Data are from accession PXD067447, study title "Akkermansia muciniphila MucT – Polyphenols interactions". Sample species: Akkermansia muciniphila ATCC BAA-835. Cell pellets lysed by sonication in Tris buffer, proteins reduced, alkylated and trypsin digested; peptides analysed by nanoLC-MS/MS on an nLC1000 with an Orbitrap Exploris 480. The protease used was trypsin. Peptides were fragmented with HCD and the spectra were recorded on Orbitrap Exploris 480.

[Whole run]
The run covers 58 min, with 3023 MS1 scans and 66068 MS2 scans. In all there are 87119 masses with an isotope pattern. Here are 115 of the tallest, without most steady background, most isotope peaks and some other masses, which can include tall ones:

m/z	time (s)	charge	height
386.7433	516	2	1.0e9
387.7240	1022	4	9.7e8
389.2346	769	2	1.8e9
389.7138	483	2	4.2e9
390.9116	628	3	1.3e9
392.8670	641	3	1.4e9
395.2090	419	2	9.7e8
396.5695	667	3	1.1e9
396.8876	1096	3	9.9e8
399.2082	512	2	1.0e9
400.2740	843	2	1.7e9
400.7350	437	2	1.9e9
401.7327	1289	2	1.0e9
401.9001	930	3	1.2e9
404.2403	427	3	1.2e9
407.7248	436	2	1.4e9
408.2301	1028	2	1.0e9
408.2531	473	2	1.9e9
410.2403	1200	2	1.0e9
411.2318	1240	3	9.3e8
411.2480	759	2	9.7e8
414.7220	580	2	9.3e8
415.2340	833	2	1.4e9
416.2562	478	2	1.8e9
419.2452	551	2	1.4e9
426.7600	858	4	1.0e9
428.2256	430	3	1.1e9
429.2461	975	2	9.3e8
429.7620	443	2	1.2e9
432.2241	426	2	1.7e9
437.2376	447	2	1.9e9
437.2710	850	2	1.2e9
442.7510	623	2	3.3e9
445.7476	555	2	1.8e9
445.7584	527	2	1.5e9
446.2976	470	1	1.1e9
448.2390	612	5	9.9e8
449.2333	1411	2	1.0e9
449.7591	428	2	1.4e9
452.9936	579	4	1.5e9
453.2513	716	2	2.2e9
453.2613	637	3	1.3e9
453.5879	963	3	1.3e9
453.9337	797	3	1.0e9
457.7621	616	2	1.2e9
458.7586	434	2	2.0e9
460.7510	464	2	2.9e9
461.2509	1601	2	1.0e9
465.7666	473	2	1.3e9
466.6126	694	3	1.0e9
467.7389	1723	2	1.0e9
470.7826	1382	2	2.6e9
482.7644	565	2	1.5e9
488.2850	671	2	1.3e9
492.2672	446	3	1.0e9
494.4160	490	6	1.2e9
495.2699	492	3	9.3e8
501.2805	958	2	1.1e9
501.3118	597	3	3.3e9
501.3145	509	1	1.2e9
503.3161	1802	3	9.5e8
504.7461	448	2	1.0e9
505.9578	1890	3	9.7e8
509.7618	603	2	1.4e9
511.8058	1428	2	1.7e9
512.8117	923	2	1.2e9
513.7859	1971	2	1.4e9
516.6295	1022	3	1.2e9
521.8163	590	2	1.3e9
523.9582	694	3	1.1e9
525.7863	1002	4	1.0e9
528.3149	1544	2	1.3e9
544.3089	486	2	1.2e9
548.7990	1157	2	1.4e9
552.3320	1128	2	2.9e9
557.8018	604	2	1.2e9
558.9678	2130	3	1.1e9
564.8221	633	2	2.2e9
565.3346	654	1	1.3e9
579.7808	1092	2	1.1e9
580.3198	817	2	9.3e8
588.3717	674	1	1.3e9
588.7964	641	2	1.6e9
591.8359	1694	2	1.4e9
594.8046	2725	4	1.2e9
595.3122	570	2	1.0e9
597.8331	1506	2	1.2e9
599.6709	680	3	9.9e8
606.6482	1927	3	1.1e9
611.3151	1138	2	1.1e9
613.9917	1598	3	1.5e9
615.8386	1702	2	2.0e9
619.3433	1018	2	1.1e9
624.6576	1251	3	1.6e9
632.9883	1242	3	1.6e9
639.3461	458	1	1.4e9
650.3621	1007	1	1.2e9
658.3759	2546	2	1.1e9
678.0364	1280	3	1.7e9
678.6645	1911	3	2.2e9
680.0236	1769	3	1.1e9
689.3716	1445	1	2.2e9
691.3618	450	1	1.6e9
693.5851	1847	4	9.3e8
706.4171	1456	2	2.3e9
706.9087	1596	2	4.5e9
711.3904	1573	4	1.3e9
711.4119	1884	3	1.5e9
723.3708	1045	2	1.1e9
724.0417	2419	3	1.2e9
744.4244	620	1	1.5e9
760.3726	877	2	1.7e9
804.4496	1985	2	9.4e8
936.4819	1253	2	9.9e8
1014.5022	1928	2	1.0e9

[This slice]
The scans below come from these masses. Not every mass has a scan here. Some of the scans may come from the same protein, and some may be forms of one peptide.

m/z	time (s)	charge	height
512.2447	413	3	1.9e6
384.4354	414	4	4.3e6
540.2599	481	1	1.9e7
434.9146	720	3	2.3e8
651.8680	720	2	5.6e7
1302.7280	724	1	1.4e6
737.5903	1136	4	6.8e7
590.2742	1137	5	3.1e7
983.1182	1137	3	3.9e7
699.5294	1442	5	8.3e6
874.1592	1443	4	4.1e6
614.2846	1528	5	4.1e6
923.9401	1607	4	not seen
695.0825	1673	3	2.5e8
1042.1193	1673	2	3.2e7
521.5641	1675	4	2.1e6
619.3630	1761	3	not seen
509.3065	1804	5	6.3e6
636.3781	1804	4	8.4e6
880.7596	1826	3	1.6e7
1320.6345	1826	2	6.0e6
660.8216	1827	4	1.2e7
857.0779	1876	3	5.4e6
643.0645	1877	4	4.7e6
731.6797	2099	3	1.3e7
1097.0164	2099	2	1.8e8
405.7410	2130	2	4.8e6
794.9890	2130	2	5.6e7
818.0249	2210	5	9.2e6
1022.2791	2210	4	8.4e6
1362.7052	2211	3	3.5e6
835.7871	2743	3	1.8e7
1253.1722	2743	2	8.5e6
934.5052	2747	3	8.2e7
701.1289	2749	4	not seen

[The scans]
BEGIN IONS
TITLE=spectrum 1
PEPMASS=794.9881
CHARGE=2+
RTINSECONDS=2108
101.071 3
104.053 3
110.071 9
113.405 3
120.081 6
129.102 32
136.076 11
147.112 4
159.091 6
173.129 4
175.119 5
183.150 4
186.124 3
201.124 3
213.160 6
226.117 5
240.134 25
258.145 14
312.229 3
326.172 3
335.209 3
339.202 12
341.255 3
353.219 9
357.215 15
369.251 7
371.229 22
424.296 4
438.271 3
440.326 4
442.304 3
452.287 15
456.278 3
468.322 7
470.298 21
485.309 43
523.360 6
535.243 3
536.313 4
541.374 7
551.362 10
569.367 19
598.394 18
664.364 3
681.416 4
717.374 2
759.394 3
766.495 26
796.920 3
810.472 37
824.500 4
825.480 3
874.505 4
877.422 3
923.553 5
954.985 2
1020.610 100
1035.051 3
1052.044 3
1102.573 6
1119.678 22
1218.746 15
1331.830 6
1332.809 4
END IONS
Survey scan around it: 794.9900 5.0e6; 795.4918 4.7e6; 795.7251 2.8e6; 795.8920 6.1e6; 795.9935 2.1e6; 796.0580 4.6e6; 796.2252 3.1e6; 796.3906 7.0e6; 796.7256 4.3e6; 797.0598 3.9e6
Candidate: EKIVVPIPDIPQLK
Chance of being right: 0.99
Next best: none
Source protein: beta-galactosidase (Amuc_0824, B2UQC2)
Identified fragments:
- immonium Q, 101.071
- y1-H2O, 129.102
- y1, 147.112
- int. IV, 213.160
- int. PQ, 226.117
- b2-H2O, 240.134
- b2, 258.145
- int. IVV, 312.229
- int. IPD, 326.172
- int. IPQ, 339.202
- int. KIV, 341.255
- b3-H2O, 353.219
- b3, 371.229
- int. KIVV, 440.326
- a4, 442.304
- b4-H2O, 452.287
- b4, 470.298
- y4, 485.309
- a5, 541.374
- b5, 569.367
- y5, 598.394
- int. PDIPQL, 664.364
- y7, 810.472
- y8, 923.553
- y9, 1020.610
- y10, 1119.678
- y11, 1218.746
- y12, 1331.830

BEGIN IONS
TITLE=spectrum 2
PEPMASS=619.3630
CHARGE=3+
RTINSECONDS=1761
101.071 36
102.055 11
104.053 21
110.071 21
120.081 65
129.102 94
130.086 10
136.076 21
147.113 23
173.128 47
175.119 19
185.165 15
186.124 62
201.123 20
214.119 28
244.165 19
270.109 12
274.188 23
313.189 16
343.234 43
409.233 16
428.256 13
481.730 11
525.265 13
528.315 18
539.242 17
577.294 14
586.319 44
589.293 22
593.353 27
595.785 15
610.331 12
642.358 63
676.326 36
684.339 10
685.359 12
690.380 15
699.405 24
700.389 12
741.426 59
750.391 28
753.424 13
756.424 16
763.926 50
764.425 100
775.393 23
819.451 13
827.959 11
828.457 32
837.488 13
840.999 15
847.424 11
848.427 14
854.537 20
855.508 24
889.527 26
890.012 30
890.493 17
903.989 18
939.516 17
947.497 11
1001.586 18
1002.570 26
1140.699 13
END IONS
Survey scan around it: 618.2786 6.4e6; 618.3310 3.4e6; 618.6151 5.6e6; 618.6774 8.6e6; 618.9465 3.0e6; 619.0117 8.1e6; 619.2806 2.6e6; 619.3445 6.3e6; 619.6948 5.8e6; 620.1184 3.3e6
Candidate: NVVIKDSVFLVNGQPVK
Chance of being right: 0.99
Next best: none
Source protein: beta-galactosidase (Amuc_0824, B2UQC2)
Identified fragments:
- immonium Q, 101.071
- immonium F, 120.081
- y1-H2O, 129.102
- y1-NH3, 130.086
- y1, 147.113
- a2, 186.124
- b2, 214.119
- b3, 313.189
- y3, 343.234
- b8^2, 428.256
- y5, 528.315
- y6, 642.358
- y7, 741.426
- b7, 756.424
- y14-NH3^2, 763.926
- b8-H2O, 837.488
- b8, 855.508
- y9, 1001.586
- b9, 1002.570

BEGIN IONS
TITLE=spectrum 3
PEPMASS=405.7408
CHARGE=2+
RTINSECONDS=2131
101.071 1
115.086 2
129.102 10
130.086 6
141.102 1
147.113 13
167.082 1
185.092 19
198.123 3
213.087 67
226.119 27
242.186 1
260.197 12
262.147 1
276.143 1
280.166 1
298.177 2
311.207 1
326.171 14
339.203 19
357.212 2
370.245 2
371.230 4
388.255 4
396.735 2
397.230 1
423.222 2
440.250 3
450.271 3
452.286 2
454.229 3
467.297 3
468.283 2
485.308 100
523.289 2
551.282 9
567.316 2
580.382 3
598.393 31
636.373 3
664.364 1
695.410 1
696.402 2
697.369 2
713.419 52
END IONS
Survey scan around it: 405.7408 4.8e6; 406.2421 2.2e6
Compared with scan 1, this peptide measures about 778.49 Da lighter. The two peak together, so the shorter may have broken off the longer in the ion source. Shared peaks include scan 1's y1, y4 and y5.
Candidate: PDIPQLK
Chance of being right: 0.99
Next best: none
Source protein: beta-galactosidase (Amuc_0824, B2UQC2)
Identified fragments:
- immonium Q, 101.071
- y1-H2O, 129.102
- y1-NH3, 130.086
- y1, 147.113
- a2, 185.092
- int. PQ-CO, 198.123
- b2, 213.087
- int. PQ, 226.119
- y2-H2O, 242.186
- y2, 260.197
- a3, 298.177
- b3, 326.171
- int. IPQ, 339.203
- y6^2, 357.212
- y3-H2O, 370.245
- y3-NH3, 371.230
- y3, 388.255
- parent-H2O^2, 396.735
- parent-NH3^2, 397.230
- b4, 423.222
- int. IPQL, 452.286
- int. DIPQ, 454.229
- y4-H2O, 467.297
- y4-NH3, 468.283
- y4, 485.308
- a5, 523.289
- b5, 551.282
- y5, 598.393
- a6, 636.373
- b6, 664.364
- y6-H2O, 695.410
- y6, 713.419

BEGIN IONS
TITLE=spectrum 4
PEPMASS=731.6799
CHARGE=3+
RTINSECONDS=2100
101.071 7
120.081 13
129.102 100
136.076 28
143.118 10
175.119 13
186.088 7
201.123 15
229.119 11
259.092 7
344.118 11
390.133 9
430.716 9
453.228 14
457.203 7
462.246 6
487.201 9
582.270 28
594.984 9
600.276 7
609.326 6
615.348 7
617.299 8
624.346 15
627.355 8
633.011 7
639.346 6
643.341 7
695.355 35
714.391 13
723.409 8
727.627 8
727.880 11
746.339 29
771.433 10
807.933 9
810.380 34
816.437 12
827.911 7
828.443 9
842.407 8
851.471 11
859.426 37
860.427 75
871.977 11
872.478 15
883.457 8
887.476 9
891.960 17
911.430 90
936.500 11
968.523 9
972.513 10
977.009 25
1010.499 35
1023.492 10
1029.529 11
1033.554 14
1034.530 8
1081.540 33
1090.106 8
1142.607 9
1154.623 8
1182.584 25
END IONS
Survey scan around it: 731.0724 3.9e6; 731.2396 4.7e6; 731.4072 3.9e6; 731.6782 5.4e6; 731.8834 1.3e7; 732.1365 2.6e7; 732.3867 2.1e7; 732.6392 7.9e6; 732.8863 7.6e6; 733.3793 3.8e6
Candidate: NNDIVDLGSNQYPSVDWTR
Chance of being right: 0.90
Next best: none
Source protein: beta-galactosidase (Amuc_0824, B2UQC2)
Identified fragments:
- immonium Q, 101.071
- immonium Y, 136.076
- y1, 175.119
- b3, 344.118
- y7^2, 430.716
- b4, 457.203
- y3, 462.246
- y6-NH3, 746.339
- y14-H2O^2, 810.380
- y7-H2O, 842.407
- y7, 860.427
- y8, 1023.492

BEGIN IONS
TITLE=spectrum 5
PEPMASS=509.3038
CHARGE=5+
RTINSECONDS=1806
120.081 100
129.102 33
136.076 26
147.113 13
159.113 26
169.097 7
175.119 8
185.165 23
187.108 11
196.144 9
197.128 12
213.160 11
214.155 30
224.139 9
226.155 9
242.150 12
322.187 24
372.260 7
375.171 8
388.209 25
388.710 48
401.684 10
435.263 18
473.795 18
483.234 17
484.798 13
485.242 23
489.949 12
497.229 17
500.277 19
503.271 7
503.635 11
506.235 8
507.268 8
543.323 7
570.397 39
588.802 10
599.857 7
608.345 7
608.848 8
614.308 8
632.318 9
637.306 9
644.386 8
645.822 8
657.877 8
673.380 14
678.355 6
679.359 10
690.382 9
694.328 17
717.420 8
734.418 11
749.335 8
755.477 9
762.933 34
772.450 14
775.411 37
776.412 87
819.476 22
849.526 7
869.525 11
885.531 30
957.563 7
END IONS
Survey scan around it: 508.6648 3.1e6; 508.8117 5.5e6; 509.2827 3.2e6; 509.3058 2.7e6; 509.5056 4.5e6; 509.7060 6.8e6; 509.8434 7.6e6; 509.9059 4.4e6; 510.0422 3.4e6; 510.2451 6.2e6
Candidate: VGFRNVVIKDSVFLVNGQPVKVK
Chance of being right: 0.90
Next best: none
Source protein: beta-galactosidase (Amuc_0824, B2UQC2)
Identified fragments:
- immonium F, 120.081
- a2, 129.102
- y1, 147.113
- y8^2, 435.263
- y9^2, 484.798
- y5, 570.397
- b11^2, 608.345
- b11^2+i, 608.848
- b12^2, 657.877
- b6, 673.380
- y7, 755.477
- b7, 772.450
- y8, 869.525
- b8, 885.531

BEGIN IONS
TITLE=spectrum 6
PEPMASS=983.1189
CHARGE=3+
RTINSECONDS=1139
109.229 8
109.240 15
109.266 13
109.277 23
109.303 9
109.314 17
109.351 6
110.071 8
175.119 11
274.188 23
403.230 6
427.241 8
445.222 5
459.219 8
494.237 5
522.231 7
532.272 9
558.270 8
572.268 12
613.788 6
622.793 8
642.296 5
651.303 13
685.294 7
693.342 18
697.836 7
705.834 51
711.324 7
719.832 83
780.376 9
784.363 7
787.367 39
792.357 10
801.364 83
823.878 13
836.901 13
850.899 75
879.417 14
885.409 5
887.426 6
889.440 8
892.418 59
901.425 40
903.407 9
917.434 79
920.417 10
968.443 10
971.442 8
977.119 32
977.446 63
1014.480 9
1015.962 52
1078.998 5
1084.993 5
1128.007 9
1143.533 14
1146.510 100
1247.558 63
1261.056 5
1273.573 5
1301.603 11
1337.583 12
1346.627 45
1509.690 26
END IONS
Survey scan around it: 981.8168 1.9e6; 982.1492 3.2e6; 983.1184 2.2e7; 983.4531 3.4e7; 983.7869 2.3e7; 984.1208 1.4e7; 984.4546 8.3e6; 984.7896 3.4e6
Candidate: GVNRHESHPETGHYVTPEQMEEEVR
Chance of being right: 0.99
Next best: none
Source protein: beta-galactosidase (Amuc_0824, B2UQC2)
Identified fragments:
- immonium H, 110.071
- y1, 175.119
- y2, 274.188
- y3, 403.230
- b4, 427.241
- b8^2, 459.219
- int. PETGH, 522.231
- y4, 532.272
- b10^2, 572.268
- b11-H2O^2, 613.788
- b11^2, 622.793
- b12-H2O^2, 642.296
- b12^2, 651.303
- int. PETGHY, 685.294
- b6, 693.342
- b13-NH3^2, 711.324
- b13^2, 719.832
- b7, 780.376
- y6, 792.357
- b14^2, 801.364
- y13^2, 823.878
- b15^2, 850.899
- a8, 889.440
- b16-H2O^2, 892.418
- b16^2, 901.425
- b8, 917.434
- y7, 920.417
- parent-H2O^3, 977.119
- parent-NH3^3, 977.446
- b9, 1014.480
- y17^2, 1015.962
- y19^2, 1128.007
- b10, 1143.533
- y9, 1146.510
- y10, 1247.558
- y21^2, 1261.056
- b12, 1301.603
- b23^2, 1337.583
- y11, 1346.627
- y12, 1509.690

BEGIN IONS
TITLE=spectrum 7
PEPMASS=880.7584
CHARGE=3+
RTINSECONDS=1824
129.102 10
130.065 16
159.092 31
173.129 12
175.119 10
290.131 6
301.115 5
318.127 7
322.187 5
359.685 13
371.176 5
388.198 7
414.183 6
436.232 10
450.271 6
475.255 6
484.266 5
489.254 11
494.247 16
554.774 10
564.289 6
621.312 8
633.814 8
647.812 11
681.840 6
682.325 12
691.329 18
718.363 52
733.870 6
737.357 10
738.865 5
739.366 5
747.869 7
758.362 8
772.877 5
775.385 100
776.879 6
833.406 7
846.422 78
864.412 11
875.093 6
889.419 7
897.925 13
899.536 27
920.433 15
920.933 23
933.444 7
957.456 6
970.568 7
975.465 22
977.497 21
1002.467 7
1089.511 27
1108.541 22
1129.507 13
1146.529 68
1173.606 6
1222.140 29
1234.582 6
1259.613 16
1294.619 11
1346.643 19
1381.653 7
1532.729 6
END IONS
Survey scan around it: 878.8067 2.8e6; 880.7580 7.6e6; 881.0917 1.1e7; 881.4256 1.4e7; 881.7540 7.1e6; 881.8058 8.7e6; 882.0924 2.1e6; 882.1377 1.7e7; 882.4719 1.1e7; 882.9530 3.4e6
Candidate: NKNHPC(+71.04)VIMWSLGNEAGPGQNFR
Chance of being right: 0.70
Next best: none
Source protein: beta-galactosidase (Amuc_0824, B2UQC2), if the peptide is right
Identified fragments:
- immonium W, 159.092
- y1, 175.119
- int. MW-CO, 290.131
- int. GNE, 301.115
- int. MW, 318.127
- y2, 322.187
- y6^2, 359.685
- int. PC(+71.04)V, 371.176
- y7^2, 388.198
- y3, 436.232
- b8^2, 489.254
- b4, 494.247
- b9^2, 554.774
- y4, 564.289
- y5, 621.312
- b10^2, 647.812
- b11-H2O^2, 682.325
- b11^2, 691.329
- y6, 718.363
- b12-H2O^2, 738.865
- b12-H2O^2+i, 739.366
- b12^2, 747.869
- y7-NH3, 758.362
- y7, 775.385
- b14^2, 833.406
- y8, 846.422
- b7, 864.412
- b15-NH3^2, 889.419
- b15^2, 897.925
- b16^2, 933.444
- y9-H2O, 957.456
- y9, 975.465
- b8, 977.497
- y10, 1089.511
- b9, 1108.541
- y11-NH3, 1129.507
- y11, 1146.529
- y12, 1259.613
- b10, 1294.619
- y13, 1346.643
- b11, 1381.653
- y14, 1532.729

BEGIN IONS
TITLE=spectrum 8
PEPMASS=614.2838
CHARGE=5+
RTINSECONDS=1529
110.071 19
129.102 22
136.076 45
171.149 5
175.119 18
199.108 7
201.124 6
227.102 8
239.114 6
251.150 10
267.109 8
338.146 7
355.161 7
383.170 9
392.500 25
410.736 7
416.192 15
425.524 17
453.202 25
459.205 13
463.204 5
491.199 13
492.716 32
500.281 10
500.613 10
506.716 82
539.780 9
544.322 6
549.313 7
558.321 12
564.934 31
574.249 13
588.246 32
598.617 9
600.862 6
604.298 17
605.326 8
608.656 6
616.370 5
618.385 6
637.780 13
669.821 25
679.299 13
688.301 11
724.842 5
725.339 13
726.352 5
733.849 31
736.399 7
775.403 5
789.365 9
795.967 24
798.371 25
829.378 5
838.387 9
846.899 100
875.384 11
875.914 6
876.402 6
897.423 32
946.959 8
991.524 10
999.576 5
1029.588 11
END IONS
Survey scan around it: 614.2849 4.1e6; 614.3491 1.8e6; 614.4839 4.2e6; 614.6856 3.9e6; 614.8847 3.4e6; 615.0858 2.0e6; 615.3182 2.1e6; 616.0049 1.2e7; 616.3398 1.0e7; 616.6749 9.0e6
Candidate: HESHPETGHYVTPEQMEEEVRMMKR
Chance of being right: 0.99
Next best: none
Source protein: beta-galactosidase (Amuc_0824, B2UQC2)
Identified fragments:
- immonium H, 110.071
- immonium Y, 136.076
- y1, 175.119
- int. TP, 199.108
- int. VT, 201.124
- int. PE, 227.102
- a2, 239.114
- b2, 267.109
- b9^3, 338.146
- int. PEQ, 355.161
- b10^3, 392.500
- y6^2, 410.736
- b11^3, 425.524
- b12^3, 459.205
- a4, 463.204
- b4, 491.199
- b9^2, 506.716
- y8^2, 539.780
- y13^3, 564.934
- y14^3, 598.617
- y9^2, 604.298
- b11^2, 637.780
- y10^2, 669.821
- b12-H2O^2, 679.299
- b12^2, 688.301
- y11-H2O^2, 724.842
- y11-NH3^2, 725.339
- y11^2, 733.849
- y12-H2O^2, 789.365
- y12^2, 798.371
- y13-NH3^2, 838.387
- y13^2, 846.899
- y14^2, 897.423
- y15^2, 946.959

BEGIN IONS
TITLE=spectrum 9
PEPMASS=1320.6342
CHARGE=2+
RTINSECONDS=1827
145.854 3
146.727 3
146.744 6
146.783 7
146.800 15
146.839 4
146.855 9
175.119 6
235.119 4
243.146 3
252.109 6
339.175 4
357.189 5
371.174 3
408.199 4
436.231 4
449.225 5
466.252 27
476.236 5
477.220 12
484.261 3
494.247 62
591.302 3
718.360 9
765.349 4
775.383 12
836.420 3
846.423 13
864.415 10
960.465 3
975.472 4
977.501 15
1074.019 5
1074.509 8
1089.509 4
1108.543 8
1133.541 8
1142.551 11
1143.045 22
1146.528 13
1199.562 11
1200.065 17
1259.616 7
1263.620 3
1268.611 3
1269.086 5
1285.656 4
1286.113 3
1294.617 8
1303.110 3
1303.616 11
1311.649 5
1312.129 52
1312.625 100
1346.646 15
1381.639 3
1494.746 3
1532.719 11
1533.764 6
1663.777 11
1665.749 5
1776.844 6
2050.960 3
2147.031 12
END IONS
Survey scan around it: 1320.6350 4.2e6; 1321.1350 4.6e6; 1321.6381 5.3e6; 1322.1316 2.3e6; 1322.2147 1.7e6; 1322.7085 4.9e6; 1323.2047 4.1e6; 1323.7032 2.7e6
Candidate: NKNHPC(+71.04)VIMWSLGNEAGPGQNFR
Chance of being right: 0.90
Next best: none
Source protein: beta-galactosidase (Amuc_0824, B2UQC2)
Identified fragments:
- y1, 175.119
- int. HP, 235.119
- b2, 243.146
- int. NH, 252.109
- b3-H2O, 339.175
- b3, 357.189
- int. PC(+71.04)V, 371.174
- y3, 436.231
- a4, 466.252
- b4-H2O, 476.236
- b4-NH3, 477.220
- int. PC(+71.04)VI, 484.261
- b4, 494.247
- b5, 591.302
- y6, 718.360
- b6, 765.349
- y7, 775.383
- a7, 836.420
- y8, 846.423
- b7, 864.415
- b8-NH3, 960.465
- y9, 975.472
- b8, 977.501
- y19^2, 1074.019
- y10, 1089.509
- b9, 1108.543
- y20-H2O^2, 1133.541
- y20^2, 1142.551
- y20^2+i, 1143.045
- y11, 1146.528
- y21^2, 1199.562
- y21^2+i, 1200.065
- y12, 1259.616
- y22^2, 1263.620
- b10, 1294.617
- parent-NH3^2, 1312.129
- parent-NH3^2+i, 1312.625
- y13, 1346.646
- b11, 1381.639
- b12, 1494.746
- y14, 1532.719
- b13-H2O, 1533.764
- y15, 1663.777
- y16, 1776.844
- y19, 2147.031

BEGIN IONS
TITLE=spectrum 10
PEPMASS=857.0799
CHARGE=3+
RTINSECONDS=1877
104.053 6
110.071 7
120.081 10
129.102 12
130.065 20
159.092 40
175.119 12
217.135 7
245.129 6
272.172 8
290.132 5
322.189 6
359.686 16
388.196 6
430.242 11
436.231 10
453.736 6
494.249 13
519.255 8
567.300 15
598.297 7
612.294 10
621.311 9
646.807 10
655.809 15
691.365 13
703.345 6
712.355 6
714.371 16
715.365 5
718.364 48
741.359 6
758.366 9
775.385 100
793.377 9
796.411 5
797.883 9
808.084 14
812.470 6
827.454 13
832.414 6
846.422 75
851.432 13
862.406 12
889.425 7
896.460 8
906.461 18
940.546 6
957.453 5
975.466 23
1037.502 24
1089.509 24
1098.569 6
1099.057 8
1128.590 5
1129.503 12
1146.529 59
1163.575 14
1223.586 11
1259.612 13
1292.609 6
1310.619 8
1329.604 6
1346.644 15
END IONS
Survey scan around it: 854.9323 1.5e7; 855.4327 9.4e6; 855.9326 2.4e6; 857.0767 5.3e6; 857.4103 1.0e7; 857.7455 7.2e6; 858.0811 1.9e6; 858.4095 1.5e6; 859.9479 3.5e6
Against scan 9, the neutral mass is about 71.04 Da lighter. Recurring here: that scan's y6, y7, y8, y9, y10, y11, y12 and y13. Shifted by that mass: that scan's b7 to 793.377, b8 to 906.461, b9 to 1037.502, b10 to 1223.586, b11 to 1310.619.
Candidate: NKNHPCVIMWSLGNEAGPGQNFR
Chance of being right: 0.99
Next best: none
Source protein: beta-galactosidase (Amuc_0824, B2UQC2)
Identified fragments:
- immonium M, 104.053
- immonium H, 110.071
- immonium F, 120.081
- immonium W, 159.092
- y1, 175.119
- y2, 322.189
- y6^2, 359.686
- y7^2, 388.196
- y3, 436.231
- b8^2, 453.736
- b4, 494.249
- b9^2, 519.255
- b10^2, 612.294
- y5, 621.311
- b11-H2O^2, 646.807
- b11^2, 655.809
- b12-H2O^2, 703.345
- b12^2, 712.355
- y6, 718.364
- y7, 775.385
- b7, 793.377
- b14^2, 797.883
- y8, 846.422
- b15^2, 862.406
- b8, 906.461
- y9-H2O, 957.453
- y9, 975.466
- b9, 1037.502
- y10, 1089.509
- y11-NH3, 1129.503
- y11, 1146.529
- b10, 1223.586
- y12, 1259.612
- b11-H2O, 1292.609
- b11, 1310.619
- y13, 1346.644

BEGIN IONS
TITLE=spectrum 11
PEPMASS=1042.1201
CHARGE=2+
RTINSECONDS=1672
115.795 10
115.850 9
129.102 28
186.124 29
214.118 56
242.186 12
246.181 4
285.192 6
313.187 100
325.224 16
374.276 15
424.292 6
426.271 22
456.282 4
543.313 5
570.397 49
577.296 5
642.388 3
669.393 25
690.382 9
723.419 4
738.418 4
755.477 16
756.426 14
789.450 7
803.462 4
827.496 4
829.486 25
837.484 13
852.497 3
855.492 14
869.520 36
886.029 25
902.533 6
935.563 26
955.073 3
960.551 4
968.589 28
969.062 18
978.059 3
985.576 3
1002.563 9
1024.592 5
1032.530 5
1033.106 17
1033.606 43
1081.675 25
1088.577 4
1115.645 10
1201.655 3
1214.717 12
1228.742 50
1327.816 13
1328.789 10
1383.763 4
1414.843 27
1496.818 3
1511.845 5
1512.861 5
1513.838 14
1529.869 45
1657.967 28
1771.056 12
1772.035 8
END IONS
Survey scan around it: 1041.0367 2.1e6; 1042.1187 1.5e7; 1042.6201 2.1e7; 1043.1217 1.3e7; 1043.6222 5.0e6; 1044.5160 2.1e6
Against scan 2, the neutral mass is about 227.16 Da heavier. The peaks in common include that scan's b2, b3, b7, b8 and b9. Shifted by that mass: that scan's y1 to 374.276 (y3 here), y3 to 570.397 (y5 here), y5 to 755.477 (y7 here), y6 to 869.520 (y8 here), y7 to 968.589 (y9 here).
Candidate: NVVIKDSVFLVNGQPVKVK
Chance of being right: 0.99
Next best: none
Source protein: beta-galactosidase (Amuc_0824, B2UQC2)
Identified fragments:
- y1-H2O, 129.102
- a2, 186.124
- b2, 214.118
- int. IK, 242.186
- y2, 246.181
- a3, 285.192
- b3, 313.187
- int. PVK, 325.224
- y3, 374.276
- int. PVKV, 424.292
- b4, 426.271
- int. VIKD, 456.282
- y5, 570.397
- b6, 669.393
- b7-H2O, 738.418
- y7, 755.477
- b7, 756.426
- a8, 827.496
- y15^2, 829.486
- b8-H2O, 837.484
- y8-NH3, 852.497
- b8, 855.492
- y8, 869.520
- y16^2, 886.029
- y17^2, 935.563
- b18-NH3^2, 960.551
- y9, 968.589
- b18^2, 969.062
- b9, 1002.563
- parent-H2O^2, 1033.106
- parent-NH3^2, 1033.606
- y10, 1081.675
- b10, 1115.645
- b11, 1214.717
- y11, 1228.742
- y12, 1327.816
- y13, 1414.843
- b14-NH3, 1496.818
- y14-H2O, 1511.845
- y14-H2O+i, 1512.861
- b14, 1513.838
- y14, 1529.869
- y15, 1657.967
- y16, 1771.056

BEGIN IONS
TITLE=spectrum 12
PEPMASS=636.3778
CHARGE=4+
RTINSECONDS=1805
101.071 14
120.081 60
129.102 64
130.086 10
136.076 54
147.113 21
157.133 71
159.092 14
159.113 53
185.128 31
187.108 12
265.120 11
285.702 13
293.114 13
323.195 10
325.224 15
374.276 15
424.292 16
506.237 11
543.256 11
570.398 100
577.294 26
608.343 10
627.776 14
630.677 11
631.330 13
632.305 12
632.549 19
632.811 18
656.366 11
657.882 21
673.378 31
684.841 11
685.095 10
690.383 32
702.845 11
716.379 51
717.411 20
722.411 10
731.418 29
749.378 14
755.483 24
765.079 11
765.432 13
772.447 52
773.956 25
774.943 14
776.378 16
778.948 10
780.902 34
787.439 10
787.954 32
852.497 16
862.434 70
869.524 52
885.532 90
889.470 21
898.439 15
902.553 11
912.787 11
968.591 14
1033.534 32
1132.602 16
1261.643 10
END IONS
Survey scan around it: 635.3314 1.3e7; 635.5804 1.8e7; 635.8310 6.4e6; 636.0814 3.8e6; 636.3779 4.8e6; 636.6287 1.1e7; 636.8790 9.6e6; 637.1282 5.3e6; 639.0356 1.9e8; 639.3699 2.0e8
The same neutral mass as scan 5, in a different charge state and at about the same time. The peaks in common include scan 5's b7, b8, b11^2, b12^2, y1, y5, y7 and y8.
Candidate: VGFRNVVIKDSVFLVNGQPVKVK
Chance of being right: 0.99
Next best: none
Source protein: beta-galactosidase (Amuc_0824, B2UQC2)
Identified fragments:
- immonium Q, 101.071
- immonium F, 120.081
- a2, 129.102
- y1-NH3, 130.086
- y1, 147.113
- int. SV-CO, 159.113
- int. SV, 187.108
- y5^2, 285.702
- int. PVK, 325.224
- y3, 374.276
- int. PVKV, 424.292
- y5, 570.398
- b11^2, 608.343
- b12^2, 657.882
- b6, 673.378
- b13-H2O^2, 722.411
- b13^2, 731.418
- y7, 755.483
- y14^2, 765.432
- b7, 772.447
- b14-H2O^2, 778.948
- b14^2, 787.954
- y8-NH3, 852.497
- y8, 869.524
- b8, 885.532
- y9, 968.591

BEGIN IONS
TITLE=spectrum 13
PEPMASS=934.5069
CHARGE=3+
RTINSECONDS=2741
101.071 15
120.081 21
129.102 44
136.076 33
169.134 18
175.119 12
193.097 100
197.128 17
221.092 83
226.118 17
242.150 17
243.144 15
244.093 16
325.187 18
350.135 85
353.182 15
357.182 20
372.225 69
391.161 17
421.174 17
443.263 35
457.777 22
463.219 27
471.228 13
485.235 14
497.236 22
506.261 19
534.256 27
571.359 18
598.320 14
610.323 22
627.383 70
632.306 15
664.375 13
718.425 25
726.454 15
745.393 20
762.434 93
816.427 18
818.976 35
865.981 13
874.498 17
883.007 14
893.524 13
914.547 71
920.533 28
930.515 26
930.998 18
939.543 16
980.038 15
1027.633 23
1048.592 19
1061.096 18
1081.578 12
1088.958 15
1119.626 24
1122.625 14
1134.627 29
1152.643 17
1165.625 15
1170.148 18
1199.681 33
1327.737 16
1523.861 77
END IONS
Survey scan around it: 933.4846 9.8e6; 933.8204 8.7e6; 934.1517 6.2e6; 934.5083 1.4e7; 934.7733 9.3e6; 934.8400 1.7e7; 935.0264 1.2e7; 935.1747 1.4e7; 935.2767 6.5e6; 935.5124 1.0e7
Candidate: GYELAFDQLQLPVQGDLPVFKAPAGK
Chance of being right: 0.99
Next best: none
Source protein: beta-galactosidase (Amuc_0824, B2UQC2)
Identified fragments:
- immonium Q, 101.071
- immonium F, 120.081
- y1-H2O, 129.102
- immonium Y, 136.076
- int. PV-CO, 169.134
- a2, 193.097
- int. PV, 197.128
- b2, 221.092
- int. PAG, 226.118
- int. QL, 242.150
- int. DQ, 244.093
- int. PVQ, 325.187
- b3, 350.135
- y4, 372.225
- int. FDQ, 391.161
- y5, 443.263
- y9^2, 457.777
- b4, 463.219
- int. DQLQ, 485.235
- int. PVQGD, 497.236
- a5, 506.261
- b5, 534.256
- y6, 571.359
- int. PVQGDL, 610.323
- y13^2, 664.375
- y7, 718.425
- y15^2, 762.434
- y16^2, 818.976
- y17-NH3^2, 874.498
- y17^2, 883.007
- y9, 914.547
- y18^2, 939.543
- y10, 1027.633
- y20^2, 1061.096
- y21^2, 1134.627
- y22^2, 1170.148
- y12, 1199.681
- y13, 1327.737
- y15, 1523.861

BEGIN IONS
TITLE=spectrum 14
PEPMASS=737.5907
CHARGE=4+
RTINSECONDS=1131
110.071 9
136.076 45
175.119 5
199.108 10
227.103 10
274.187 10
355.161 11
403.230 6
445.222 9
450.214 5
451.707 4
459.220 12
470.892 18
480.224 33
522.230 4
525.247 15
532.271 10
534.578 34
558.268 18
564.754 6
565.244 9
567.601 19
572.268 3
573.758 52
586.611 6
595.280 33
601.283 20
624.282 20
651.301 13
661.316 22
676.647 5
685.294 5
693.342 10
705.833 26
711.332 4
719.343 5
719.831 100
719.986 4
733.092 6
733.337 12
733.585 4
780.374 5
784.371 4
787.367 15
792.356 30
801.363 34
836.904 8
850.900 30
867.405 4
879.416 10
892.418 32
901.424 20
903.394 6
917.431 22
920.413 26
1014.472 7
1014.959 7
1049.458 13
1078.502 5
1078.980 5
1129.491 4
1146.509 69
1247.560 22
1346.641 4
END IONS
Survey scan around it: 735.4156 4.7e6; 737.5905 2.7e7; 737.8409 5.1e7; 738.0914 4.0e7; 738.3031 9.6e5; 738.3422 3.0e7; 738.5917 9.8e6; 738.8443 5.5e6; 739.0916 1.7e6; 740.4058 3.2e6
Same neutral mass as scan 6, in a different charge state and at about the same time. Recurring here: that scan's y1, y2, y3, y4, y6, y7, y9 and y10.
Candidate: GVNRHESHPETGHYVTPEQMEEEVR
Chance of being right: 0.99
Next best: none
Source protein: beta-galactosidase (Amuc_0824, B2UQC2)
Identified fragments:
- immonium H, 110.071
- immonium Y, 136.076
- y1, 175.119
- int. TP, 199.108
- int. PE, 227.103
- y2, 274.187
- int. PEQ, 355.161
- y3, 403.230
- b8-H2O^2, 450.214
- y7-H2O^2, 451.707
- b8^2, 459.220
- b13^3, 480.224
- int. PETGH, 522.230
- y4, 532.271
- b14^3, 534.578
- y9-H2O^2, 564.754
- y9-NH3^2, 565.244
- b15^3, 567.601
- b10^2, 572.268
- y9^2, 573.758
- b16^3, 601.283
- y10^2, 624.282
- b12^2, 651.301
- y5, 661.316
- b18^3, 676.647
- int. PETGHY, 685.294
- b6, 693.342
- b13^2, 719.831
- parent-H2O^4, 733.092
- parent-NH3^4, 733.337
- parent-NH3^4+i, 733.585
- b7, 780.374
- y6, 792.356
- b14^2, 801.363
- b15^2, 850.900
- b16-H2O^2, 892.418
- b16^2, 901.424
- y7-NH3, 903.394
- b8, 917.431
- y7, 920.413
- y8, 1049.458
- b19^2, 1078.502
- y9-NH3, 1129.491
- y9, 1146.509
- y10, 1247.560

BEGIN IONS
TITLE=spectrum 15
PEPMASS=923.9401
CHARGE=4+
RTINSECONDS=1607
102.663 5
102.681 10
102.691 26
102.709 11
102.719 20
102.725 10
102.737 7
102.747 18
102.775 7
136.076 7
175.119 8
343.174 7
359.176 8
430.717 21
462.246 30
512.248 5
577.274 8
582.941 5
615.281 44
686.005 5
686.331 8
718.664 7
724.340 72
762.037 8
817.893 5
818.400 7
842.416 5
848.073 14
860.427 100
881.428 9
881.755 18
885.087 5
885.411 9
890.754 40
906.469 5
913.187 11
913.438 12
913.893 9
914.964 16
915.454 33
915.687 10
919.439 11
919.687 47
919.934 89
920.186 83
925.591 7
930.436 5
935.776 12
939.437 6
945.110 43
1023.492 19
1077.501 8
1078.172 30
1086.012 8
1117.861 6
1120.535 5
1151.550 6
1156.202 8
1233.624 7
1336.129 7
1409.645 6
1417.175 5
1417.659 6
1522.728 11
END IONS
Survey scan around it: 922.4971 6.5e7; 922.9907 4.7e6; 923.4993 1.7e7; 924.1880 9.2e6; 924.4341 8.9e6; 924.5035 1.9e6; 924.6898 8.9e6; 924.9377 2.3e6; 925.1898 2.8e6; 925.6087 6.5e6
Against scan 4, this peptide measures about 1499.71 Da heavier. Recurring here: that scan's y1, y3, y7, y7^2 and y8.
Candidate: ARDMSRPTHYERNNDIVDLGSNQYPSVDWTR
Chance of being right: 0.90
Next best: none
Source protein: beta-galactosidase (Amuc_0824, B2UQC2)
Identified fragments:
- immonium Y, 136.076
- y1, 175.119
- b3, 343.174
- b6^2, 359.176
- y7^2, 430.717
- y3, 462.246
- y8^2, 512.248
- y4, 577.274
- b15^3, 615.281
- b17^3, 686.005
- b18^3, 724.340
- b19^3, 762.037
- y7-H2O, 842.416
- b22^3, 848.073
- y7, 860.427
- b23^3, 890.754
- b8, 915.454
- parent-H2O^4, 919.439
- parent-NH3^4, 919.687
- parent-NH3^4+i, 919.934
- parent-NH3^4+2i, 920.186
- b24^3, 945.110
- y8, 1023.492
- b18-NH3^2, 1077.501
- b18^2, 1086.012
- y9, 1151.550
- y12, 1409.645
- y13, 1522.728

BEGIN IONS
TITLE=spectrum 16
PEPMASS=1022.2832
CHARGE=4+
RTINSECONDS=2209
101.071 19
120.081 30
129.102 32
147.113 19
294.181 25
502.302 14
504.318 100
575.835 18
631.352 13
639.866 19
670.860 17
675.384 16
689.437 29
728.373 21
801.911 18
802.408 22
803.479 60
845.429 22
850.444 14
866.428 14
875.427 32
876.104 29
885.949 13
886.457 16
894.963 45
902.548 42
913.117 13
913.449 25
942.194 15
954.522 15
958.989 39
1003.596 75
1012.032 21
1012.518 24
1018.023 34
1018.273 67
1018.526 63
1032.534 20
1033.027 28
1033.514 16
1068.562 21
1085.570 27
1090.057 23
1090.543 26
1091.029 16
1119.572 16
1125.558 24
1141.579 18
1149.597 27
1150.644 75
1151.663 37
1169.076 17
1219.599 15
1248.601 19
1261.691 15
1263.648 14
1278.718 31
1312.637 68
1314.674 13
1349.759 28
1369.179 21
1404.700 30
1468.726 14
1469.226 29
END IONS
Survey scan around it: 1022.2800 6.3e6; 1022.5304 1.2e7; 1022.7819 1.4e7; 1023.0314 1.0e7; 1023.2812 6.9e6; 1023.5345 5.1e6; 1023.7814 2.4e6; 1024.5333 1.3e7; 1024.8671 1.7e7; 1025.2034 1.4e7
Candidate: VSLSTDKHTVSGKDFSVQFDASTGELAQFTVNGKPLFK
Chance of being right: 0.99
Next best: none
Source protein: beta-galactosidase (Amuc_0824, B2UQC2)
Identified fragments:
- immonium Q, 101.071
- immonium F, 120.081
- y1-H2O, 129.102
- y1, 147.113
- y2, 294.181
- y9^2, 502.302
- y4, 504.318
- y10^2, 575.835
- y11-NH3^2, 631.352
- y11^2, 639.866
- b13^2, 670.860
- y12^2, 675.384
- y6, 689.437
- b14^2, 728.373
- b15^2, 801.911
- b15^2+i, 802.408
- y7, 803.479
- b16^2, 845.429
- b8-H2O, 850.444
- b25^3, 875.427
- b17-H2O^2, 885.949
- b17-NH3^2, 886.457
- b17^2, 894.963
- y8, 902.548
- b26^3, 913.117
- b26^3+i, 913.449
- y18^2, 954.522
- b18^2, 958.989
- y9, 1003.596
- y19^2, 1012.032
- parent-NH3^4, 1018.023
- parent-NH3^4+i, 1018.273
- parent-NH3^4+2i, 1018.526
- b19^2, 1032.534
- b10, 1068.562
- y20^2, 1085.570
- b21^2, 1125.558
- y21^2, 1149.597
- b22^2, 1169.076
- b23^2, 1219.599
- y11-NH3, 1261.691
- y11, 1278.718
- b25^2, 1312.637
- y12, 1349.759
- b26^2, 1369.179
- b27^2, 1404.700
- b28^2, 1468.726
- b28^2+i, 1469.226

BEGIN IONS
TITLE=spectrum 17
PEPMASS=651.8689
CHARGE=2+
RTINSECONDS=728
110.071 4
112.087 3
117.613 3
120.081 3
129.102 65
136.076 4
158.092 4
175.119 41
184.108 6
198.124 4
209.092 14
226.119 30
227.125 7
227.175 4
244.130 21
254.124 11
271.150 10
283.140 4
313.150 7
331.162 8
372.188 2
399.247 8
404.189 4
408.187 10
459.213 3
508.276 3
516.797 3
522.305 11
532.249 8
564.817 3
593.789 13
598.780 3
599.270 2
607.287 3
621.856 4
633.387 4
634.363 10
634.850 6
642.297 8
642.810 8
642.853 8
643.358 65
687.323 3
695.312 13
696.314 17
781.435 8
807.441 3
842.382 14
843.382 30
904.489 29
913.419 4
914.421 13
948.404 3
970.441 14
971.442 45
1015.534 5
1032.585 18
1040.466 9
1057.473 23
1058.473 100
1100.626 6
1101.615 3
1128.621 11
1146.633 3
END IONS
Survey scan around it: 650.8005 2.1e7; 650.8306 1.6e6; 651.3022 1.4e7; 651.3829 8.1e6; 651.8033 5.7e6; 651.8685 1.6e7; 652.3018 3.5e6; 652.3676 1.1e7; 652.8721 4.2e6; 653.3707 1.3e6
Candidate: NRKPGVEYALR
Chance of being right: 0.99
Next best: none
Source protein: beta-galactosidase (Amuc_0824, B2UQC2)
Identified fragments:
- immonium R-NH3, 112.087
- immonium Y, 136.076
- y1-NH3, 158.092
- y1, 175.119
- b2-NH3, 254.124
- b2, 271.150
- b3, 399.247
- b9^2, 508.276
- y9^2, 516.797
- y4, 522.305
- b10^2, 564.817
- parent-NH3^2, 643.358
- b7, 781.435
- y7, 807.441
- y8, 904.489
- b9, 1015.534
- y9, 1032.585
- a10, 1100.626
- b10, 1128.621
Likely also present: DKSGAFYQNDR, charge 2, m/z 650.80; its peaks: b2 244.130, b3 331.162, y3 404.189, y4 532.249, y5 695.312, y6 842.382, y7 913.419, y8 970.441, y9 1057.473

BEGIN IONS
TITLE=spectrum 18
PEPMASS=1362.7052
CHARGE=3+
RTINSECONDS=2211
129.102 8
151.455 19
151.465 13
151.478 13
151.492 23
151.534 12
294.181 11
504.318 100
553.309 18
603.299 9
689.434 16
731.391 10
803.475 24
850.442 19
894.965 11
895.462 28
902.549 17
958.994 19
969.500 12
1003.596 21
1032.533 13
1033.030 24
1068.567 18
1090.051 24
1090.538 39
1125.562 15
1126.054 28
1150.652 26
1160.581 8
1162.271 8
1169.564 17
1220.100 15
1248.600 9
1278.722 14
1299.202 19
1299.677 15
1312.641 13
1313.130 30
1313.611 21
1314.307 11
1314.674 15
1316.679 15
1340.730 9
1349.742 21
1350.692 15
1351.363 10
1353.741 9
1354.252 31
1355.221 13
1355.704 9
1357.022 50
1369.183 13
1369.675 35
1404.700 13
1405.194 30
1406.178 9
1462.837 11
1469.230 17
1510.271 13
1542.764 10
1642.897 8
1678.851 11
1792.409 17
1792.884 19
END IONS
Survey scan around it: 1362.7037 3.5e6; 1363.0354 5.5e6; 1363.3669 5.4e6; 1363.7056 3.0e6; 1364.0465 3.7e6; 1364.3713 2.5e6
Same neutral mass as scan 16, at another charge and at about the same time. The peaks in common include scan 16's y2, y4, y6, y7, y8, y9, y11 and y12.
Candidate: VSLSTDKHTVSGKDFSVQFDASTGELAQFTVNGKPLFK
Chance of being right: 0.99
Next best: none
Source protein: beta-galactosidase (Amuc_0824, B2UQC2)
Identified fragments:
- y1-H2O, 129.102
- y2, 294.181
- y4, 504.318
- b6, 603.299
- y6, 689.434
- b7, 731.391
- y7, 803.475
- b8-H2O, 850.442
- b17^2, 894.965
- y8, 902.549
- b18^2, 958.994
- b9, 969.500
- y9, 1003.596
- b19^2, 1032.533
- b19^2+i, 1033.030
- b10, 1068.567
- b20^2, 1090.051
- b21^2, 1125.562
- b21^2+i, 1126.054
- y10, 1150.652
- b22-NH3^2, 1160.581
- y11, 1278.722
- b25^2, 1312.641
- b13, 1340.730
- y12, 1349.742
- parent-NH3^3, 1357.022
- b26^2, 1369.183
- b26^2+i, 1369.675
- b27^2, 1404.700
- b27^2+i, 1405.194
- y13, 1462.837

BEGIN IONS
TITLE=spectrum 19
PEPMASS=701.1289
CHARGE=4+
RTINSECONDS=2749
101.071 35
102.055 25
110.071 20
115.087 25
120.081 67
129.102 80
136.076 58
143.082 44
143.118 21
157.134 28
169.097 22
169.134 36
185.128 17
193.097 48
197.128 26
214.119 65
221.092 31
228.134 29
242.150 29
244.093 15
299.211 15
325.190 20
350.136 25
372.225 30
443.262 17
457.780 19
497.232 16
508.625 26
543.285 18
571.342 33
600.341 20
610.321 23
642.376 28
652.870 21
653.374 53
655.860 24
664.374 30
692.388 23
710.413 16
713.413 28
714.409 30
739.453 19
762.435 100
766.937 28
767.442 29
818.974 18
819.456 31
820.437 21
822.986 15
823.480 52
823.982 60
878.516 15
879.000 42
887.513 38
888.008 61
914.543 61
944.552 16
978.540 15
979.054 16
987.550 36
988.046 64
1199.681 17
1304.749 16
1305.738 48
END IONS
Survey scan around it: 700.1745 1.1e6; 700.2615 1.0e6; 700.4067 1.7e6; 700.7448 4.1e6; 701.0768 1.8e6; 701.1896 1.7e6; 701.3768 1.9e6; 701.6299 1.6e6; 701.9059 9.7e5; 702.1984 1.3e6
The same neutral mass as scan 13, in a different charge state and at about the same time. Recurring here: scan 13's y4, y5, y9, y9^2, y12, y13^2, y15^2 and y16^2.
Candidate: GYELAFDQLQLPVQGDLPVFKAPAGK
Chance of being right: 0.90
Next best: none
Source protein: beta-galactosidase (Amuc_0824, B2UQC2)
Identified fragments:
- immonium Q, 101.071
- immonium E, 102.055
- immonium F, 120.081
- y1-H2O, 129.102
- immonium Y, 136.076
- a2, 193.097
- b2, 221.092
- int. PVQ, 325.190
- b3, 350.136
- y4, 372.225
- y5, 443.262
- y9^2, 457.780
- y15^3, 508.625
- y12^2, 600.341
- int. PVQGDL, 610.321
- y13-NH3^2, 655.860
- y13^2, 664.374
- y15^2, 762.435
- y16^2, 818.974
- y9, 914.543
- y12, 1199.681

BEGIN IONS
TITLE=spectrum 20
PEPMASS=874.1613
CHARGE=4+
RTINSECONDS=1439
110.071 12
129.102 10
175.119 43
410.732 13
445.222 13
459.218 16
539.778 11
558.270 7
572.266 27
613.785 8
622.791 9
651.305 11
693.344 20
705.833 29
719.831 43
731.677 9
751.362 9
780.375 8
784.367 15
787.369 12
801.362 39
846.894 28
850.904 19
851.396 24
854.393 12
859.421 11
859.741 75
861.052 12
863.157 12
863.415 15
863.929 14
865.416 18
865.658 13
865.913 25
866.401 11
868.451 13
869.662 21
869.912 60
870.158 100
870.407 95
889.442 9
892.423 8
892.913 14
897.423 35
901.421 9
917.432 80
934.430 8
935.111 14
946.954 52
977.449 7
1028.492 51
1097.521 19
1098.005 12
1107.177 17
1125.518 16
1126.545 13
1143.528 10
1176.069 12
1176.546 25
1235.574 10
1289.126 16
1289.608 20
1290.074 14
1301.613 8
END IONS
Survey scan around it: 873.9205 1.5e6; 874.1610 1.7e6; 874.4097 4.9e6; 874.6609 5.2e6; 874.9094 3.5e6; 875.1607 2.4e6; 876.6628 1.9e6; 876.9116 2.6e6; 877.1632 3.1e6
Against scan 8, the neutral mass is about 426.23 Da heavier. Shared peaks include that scan's y1, y6^2, y8^2, y13^2, y14^2 and y15^2. Moved by the same mass, divided by the ion's charge: scan 8's b2 to 693.344 (b6 here), b4 to 917.432 (b8 here), b9^2 to 719.831 (b13^2 here), b11^2 to 850.904 (b15^2 here), b12^2 to 901.421 (b16^2 here).
Candidate: GVNRHESHPETGHYVTPEQMEEEVRMMKR
Chance of being right: 0.99
Next best: none
Source protein: beta-galactosidase (Amuc_0824, B2UQC2)
Identified fragments:
- immonium H, 110.071
- a2, 129.102
- y1, 175.119
- y6^2, 410.732
- b8^2, 459.218
- y8^2, 539.778
- b10^2, 572.266
- b11-H2O^2, 613.785
- b11^2, 622.791
- b12^2, 651.305
- b6, 693.344
- b13^2, 719.831
- y17^3, 731.677
- b7, 780.375
- y19^3, 784.367
- b14^2, 801.362
- y13^2, 846.894
- b15^2, 850.904
- y21^3, 859.741
- parent-H2O^4, 869.662
- parent-NH3^4, 869.912
- parent-NH3^4+i, 870.158
- parent-NH3^4+2i, 870.407
- a8, 889.442
- b16-H2O^2, 892.423
- b16-NH3^2, 892.913
- y14^2, 897.423
- b16^2, 901.421
- b8, 917.432
- y23^3, 934.430
- y15^2, 946.954
- y24^3, 977.449
- y16^2, 1028.492
- b28^3, 1107.177
- y18^2, 1125.518
- b10, 1143.528
- y19^2, 1176.069
- b12, 1301.613

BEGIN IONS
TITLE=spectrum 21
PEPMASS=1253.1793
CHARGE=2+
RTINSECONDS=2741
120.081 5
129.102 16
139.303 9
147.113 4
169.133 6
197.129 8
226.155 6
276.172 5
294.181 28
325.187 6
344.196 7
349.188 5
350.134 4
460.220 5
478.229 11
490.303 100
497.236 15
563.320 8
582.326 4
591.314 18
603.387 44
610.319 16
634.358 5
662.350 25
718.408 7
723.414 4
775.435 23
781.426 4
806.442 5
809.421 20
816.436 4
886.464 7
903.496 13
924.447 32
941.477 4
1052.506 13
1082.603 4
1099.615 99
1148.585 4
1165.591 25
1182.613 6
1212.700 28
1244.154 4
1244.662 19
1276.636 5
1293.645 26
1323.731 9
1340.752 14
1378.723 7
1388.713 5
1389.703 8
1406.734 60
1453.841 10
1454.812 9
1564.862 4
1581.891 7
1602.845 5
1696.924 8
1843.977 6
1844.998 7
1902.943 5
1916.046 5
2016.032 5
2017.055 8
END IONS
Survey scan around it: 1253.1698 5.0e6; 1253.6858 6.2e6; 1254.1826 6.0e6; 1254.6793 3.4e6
Candidate: KGYELAFDQLQLPVQGDLPVFK
Chance of being right: 0.99
Next best: none
Source protein: beta-galactosidase (Amuc_0824, B2UQC2)
Identified fragments:
- immonium F, 120.081
- y1-H2O, 129.102
- y1, 147.113
- int. PV-CO, 169.133
- int. PV, 197.129
- y2-H2O, 276.172
- y2, 294.181
- int. PVQ, 325.187
- int. PVF, 344.196
- b3, 349.188
- int. GYE, 350.134
- b4-H2O, 460.220
- b4, 478.229
- y4, 490.303
- int. PVQGD, 497.236
- a5, 563.320
- b5, 591.314
- y5, 603.387
- int. PVQGDL, 610.319
- a6, 634.358
- b6, 662.350
- y6, 718.408
- y7, 775.435
- a7, 781.426
- b7, 809.421
- y8-NH3, 886.464
- y8, 903.496
- b8, 924.447
- b9, 1052.506
- y10, 1099.615
- b10, 1165.591
- y11, 1212.700
- parent-NH3^2, 1244.662
- b11, 1293.645
- y12-NH3, 1323.731
- y12, 1340.752
- b12-H2O, 1388.713
- b12-NH3, 1389.703
- b12, 1406.734
- y13, 1453.841
- y14-NH3, 1564.862
- y14, 1581.891
- b14, 1602.845
- y15, 1696.924
- b17, 1902.943
- b18, 2016.032

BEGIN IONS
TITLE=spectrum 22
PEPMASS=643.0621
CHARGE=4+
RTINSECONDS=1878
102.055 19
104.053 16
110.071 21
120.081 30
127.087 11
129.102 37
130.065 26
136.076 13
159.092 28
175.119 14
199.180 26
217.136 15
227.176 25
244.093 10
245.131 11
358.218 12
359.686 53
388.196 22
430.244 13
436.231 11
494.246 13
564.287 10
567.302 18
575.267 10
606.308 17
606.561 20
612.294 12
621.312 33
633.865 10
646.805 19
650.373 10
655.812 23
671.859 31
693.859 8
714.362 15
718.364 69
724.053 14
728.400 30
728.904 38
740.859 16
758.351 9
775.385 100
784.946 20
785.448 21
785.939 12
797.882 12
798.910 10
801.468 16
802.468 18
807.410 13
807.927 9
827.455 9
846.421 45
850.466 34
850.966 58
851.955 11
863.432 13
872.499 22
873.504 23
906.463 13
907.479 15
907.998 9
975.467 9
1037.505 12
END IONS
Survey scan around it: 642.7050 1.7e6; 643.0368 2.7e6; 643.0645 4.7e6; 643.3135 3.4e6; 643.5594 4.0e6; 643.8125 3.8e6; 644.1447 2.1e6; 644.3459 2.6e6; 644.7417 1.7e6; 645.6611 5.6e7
The same neutral mass as scan 10, at another charge and at about the same time. Shared peaks include scan 10's y3, y5, y6, y6^2, y7, y7^2, y8 and y9.
Candidate: NKNHPCVIMWSLGNEAGPGQNFR
Chance of being right: 0.98
Next best: none
Source protein: beta-galactosidase (Amuc_0824, B2UQC2)
Identified fragments:
- immonium E, 102.055
- immonium M, 104.053
- immonium H, 110.071
- immonium F, 120.081
- immonium W, 159.092
- y1, 175.119
- int. IM-CO, 217.136
- int. NE, 244.093
- int. IM, 245.131
- y6^2, 359.686
- y7^2, 388.196
- y3, 436.231
- b4, 494.246
- y4, 564.287
- b15^3, 575.267
- b10^2, 612.294
- y5, 621.312
- b11-H2O^2, 646.805
- b11^2, 655.812
- y6, 718.364
- b13^2, 740.859
- y7-NH3, 758.351
- y7, 775.385
- b14^2, 797.882
- y8, 846.421
- b8, 906.463
- y9, 975.467
- b9, 1037.505

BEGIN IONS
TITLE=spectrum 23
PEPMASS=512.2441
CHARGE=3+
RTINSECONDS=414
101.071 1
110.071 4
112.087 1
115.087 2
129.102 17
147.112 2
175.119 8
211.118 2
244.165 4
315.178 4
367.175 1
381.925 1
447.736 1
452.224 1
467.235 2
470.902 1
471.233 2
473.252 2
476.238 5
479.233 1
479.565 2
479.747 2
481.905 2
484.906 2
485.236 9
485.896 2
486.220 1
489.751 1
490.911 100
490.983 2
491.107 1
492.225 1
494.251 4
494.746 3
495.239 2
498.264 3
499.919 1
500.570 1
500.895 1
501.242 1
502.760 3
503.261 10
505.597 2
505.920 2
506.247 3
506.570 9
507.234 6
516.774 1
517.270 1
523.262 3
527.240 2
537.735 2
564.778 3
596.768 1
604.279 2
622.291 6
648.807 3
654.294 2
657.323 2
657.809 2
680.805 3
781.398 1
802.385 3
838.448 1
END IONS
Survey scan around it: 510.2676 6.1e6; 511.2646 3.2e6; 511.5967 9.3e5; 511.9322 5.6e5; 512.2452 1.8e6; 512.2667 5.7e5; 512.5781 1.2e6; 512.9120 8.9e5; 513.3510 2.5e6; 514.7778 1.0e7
Candidate: ARDM(+15.99)SRPTHYER
Chance of being right: 0.99
Next best: none
Source protein: beta-galactosidase (Amuc_0824, B2UQC2)
Identified fragments:
- immonium H, 110.071
- immonium R-NH3, 112.087
- y1, 175.119
- b2-NH3, 211.118
- a3, 315.178
- b6^2, 367.175
- y7-NH3^2, 471.233
- y7^2, 479.747
- parent-CH4SO^3, 490.911
- parent-H2O^3, 506.247
- parent-NH3^3, 506.570
- y8^2, 523.262
- y4, 604.279
- y10-CH4SO^2, 622.291
- y10^2, 654.294
- b11^2, 680.805
- y6, 802.385

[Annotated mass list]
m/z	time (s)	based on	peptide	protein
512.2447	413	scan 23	ARDM(+15.99)SRPTHYER	beta-galactosidase (B2UQC2)
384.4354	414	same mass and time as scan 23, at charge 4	ARDM(+15.99)SRPTHYER	beta-galactosidase (B2UQC2)
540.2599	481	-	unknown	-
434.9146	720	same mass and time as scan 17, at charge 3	NRKPGVEYALR	beta-galactosidase (B2UQC2)
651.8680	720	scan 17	NRKPGVEYALR	beta-galactosidase (B2UQC2)
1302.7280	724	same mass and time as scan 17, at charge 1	NRKPGVEYALR	beta-galactosidase (B2UQC2)
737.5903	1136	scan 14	GVNRHESHPETGHYVTPEQMEEEVR	beta-galactosidase (B2UQC2)
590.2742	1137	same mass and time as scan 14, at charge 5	GVNRHESHPETGHYVTPEQMEEEVR	beta-galactosidase (B2UQC2)
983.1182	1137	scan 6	GVNRHESHPETGHYVTPEQMEEEVR	beta-galactosidase (B2UQC2)
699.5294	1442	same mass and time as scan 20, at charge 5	GVNRHESHPETGHYVTPEQMEEEVRMMKR	beta-galactosidase (B2UQC2)
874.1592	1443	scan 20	GVNRHESHPETGHYVTPEQMEEEVRMMKR	beta-galactosidase (B2UQC2)
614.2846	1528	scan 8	HESHPETGHYVTPEQMEEEVRMMKR	beta-galactosidase (B2UQC2)
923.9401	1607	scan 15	ARDMSRPTHYERNNDIVDLGSNQYPSVDWTR	beta-galactosidase (B2UQC2)
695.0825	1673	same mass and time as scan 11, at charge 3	NVVIKDSVFLVNGQPVKVK	beta-galactosidase (B2UQC2)
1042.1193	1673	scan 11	NVVIKDSVFLVNGQPVKVK	beta-galactosidase (B2UQC2)
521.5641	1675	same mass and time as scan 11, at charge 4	NVVIKDSVFLVNGQPVKVK	beta-galactosidase (B2UQC2)
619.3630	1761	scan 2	NVVIKDSVFLVNGQPVK	beta-galactosidase (B2UQC2)
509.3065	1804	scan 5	VGFRNVVIKDSVFLVNGQPVKVK	beta-galactosidase (B2UQC2)
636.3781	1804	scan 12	VGFRNVVIKDSVFLVNGQPVKVK	beta-galactosidase (B2UQC2)
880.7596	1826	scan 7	NKNHPC(+71.04)VIMWSLGNEAGPGQNFR (uncertain)	beta-galactosidase (B2UQC2), if the peptide is right
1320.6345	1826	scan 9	NKNHPC(+71.04)VIMWSLGNEAGPGQNFR	beta-galactosidase (B2UQC2)
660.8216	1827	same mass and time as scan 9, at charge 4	NKNHPC(+71.04)VIMWSLGNEAGPGQNFR	beta-galactosidase (B2UQC2)
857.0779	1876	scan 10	NKNHPCVIMWSLGNEAGPGQNFR	beta-galactosidase (B2UQC2)
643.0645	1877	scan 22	NKNHPCVIMWSLGNEAGPGQNFR	beta-galactosidase (B2UQC2)
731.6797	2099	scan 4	NNDIVDLGSNQYPSVDWTR	beta-galactosidase (B2UQC2)
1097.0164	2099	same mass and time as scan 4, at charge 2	NNDIVDLGSNQYPSVDWTR	beta-galactosidase (B2UQC2)
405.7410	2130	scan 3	PDIPQLK	beta-galactosidase (B2UQC2)
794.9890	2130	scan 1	EKIVVPIPDIPQLK	beta-galactosidase (B2UQC2)
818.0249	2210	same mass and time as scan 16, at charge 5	VSLSTDKHTVSGKDFSVQFDASTGELAQFTVNGKPLFK	beta-galactosidase (B2UQC2)
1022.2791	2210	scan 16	VSLSTDKHTVSGKDFSVQFDASTGELAQFTVNGKPLFK	beta-galactosidase (B2UQC2)
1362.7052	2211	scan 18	VSLSTDKHTVSGKDFSVQFDASTGELAQFTVNGKPLFK	beta-galactosidase (B2UQC2)
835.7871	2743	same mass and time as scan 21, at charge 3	KGYELAFDQLQLPVQGDLPVFK	beta-galactosidase (B2UQC2)
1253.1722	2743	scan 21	KGYELAFDQLQLPVQGDLPVFK	beta-galactosidase (B2UQC2)
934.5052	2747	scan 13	GYELAFDQLQLPVQGDLPVFKAPAGK	beta-galactosidase (B2UQC2)
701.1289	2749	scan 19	GYELAFDQLQLPVQGDLPVFKAPAGK	beta-galactosidase (B2UQC2)

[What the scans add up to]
- Scans 1, 2, 3, 4, 5, 6, 8, 9, 10, 11, 12, 13, 14, 15, 16, 17, 18, 19, 20, 21, 22 and 23: 16 peptides of beta-galactosidase (Amuc_0824, B2UQC2). These scans cover residues 395-446, 513-535, 543-573, 730-754 and 768-832 of its 1264 residues. Scan 7 may belong here too.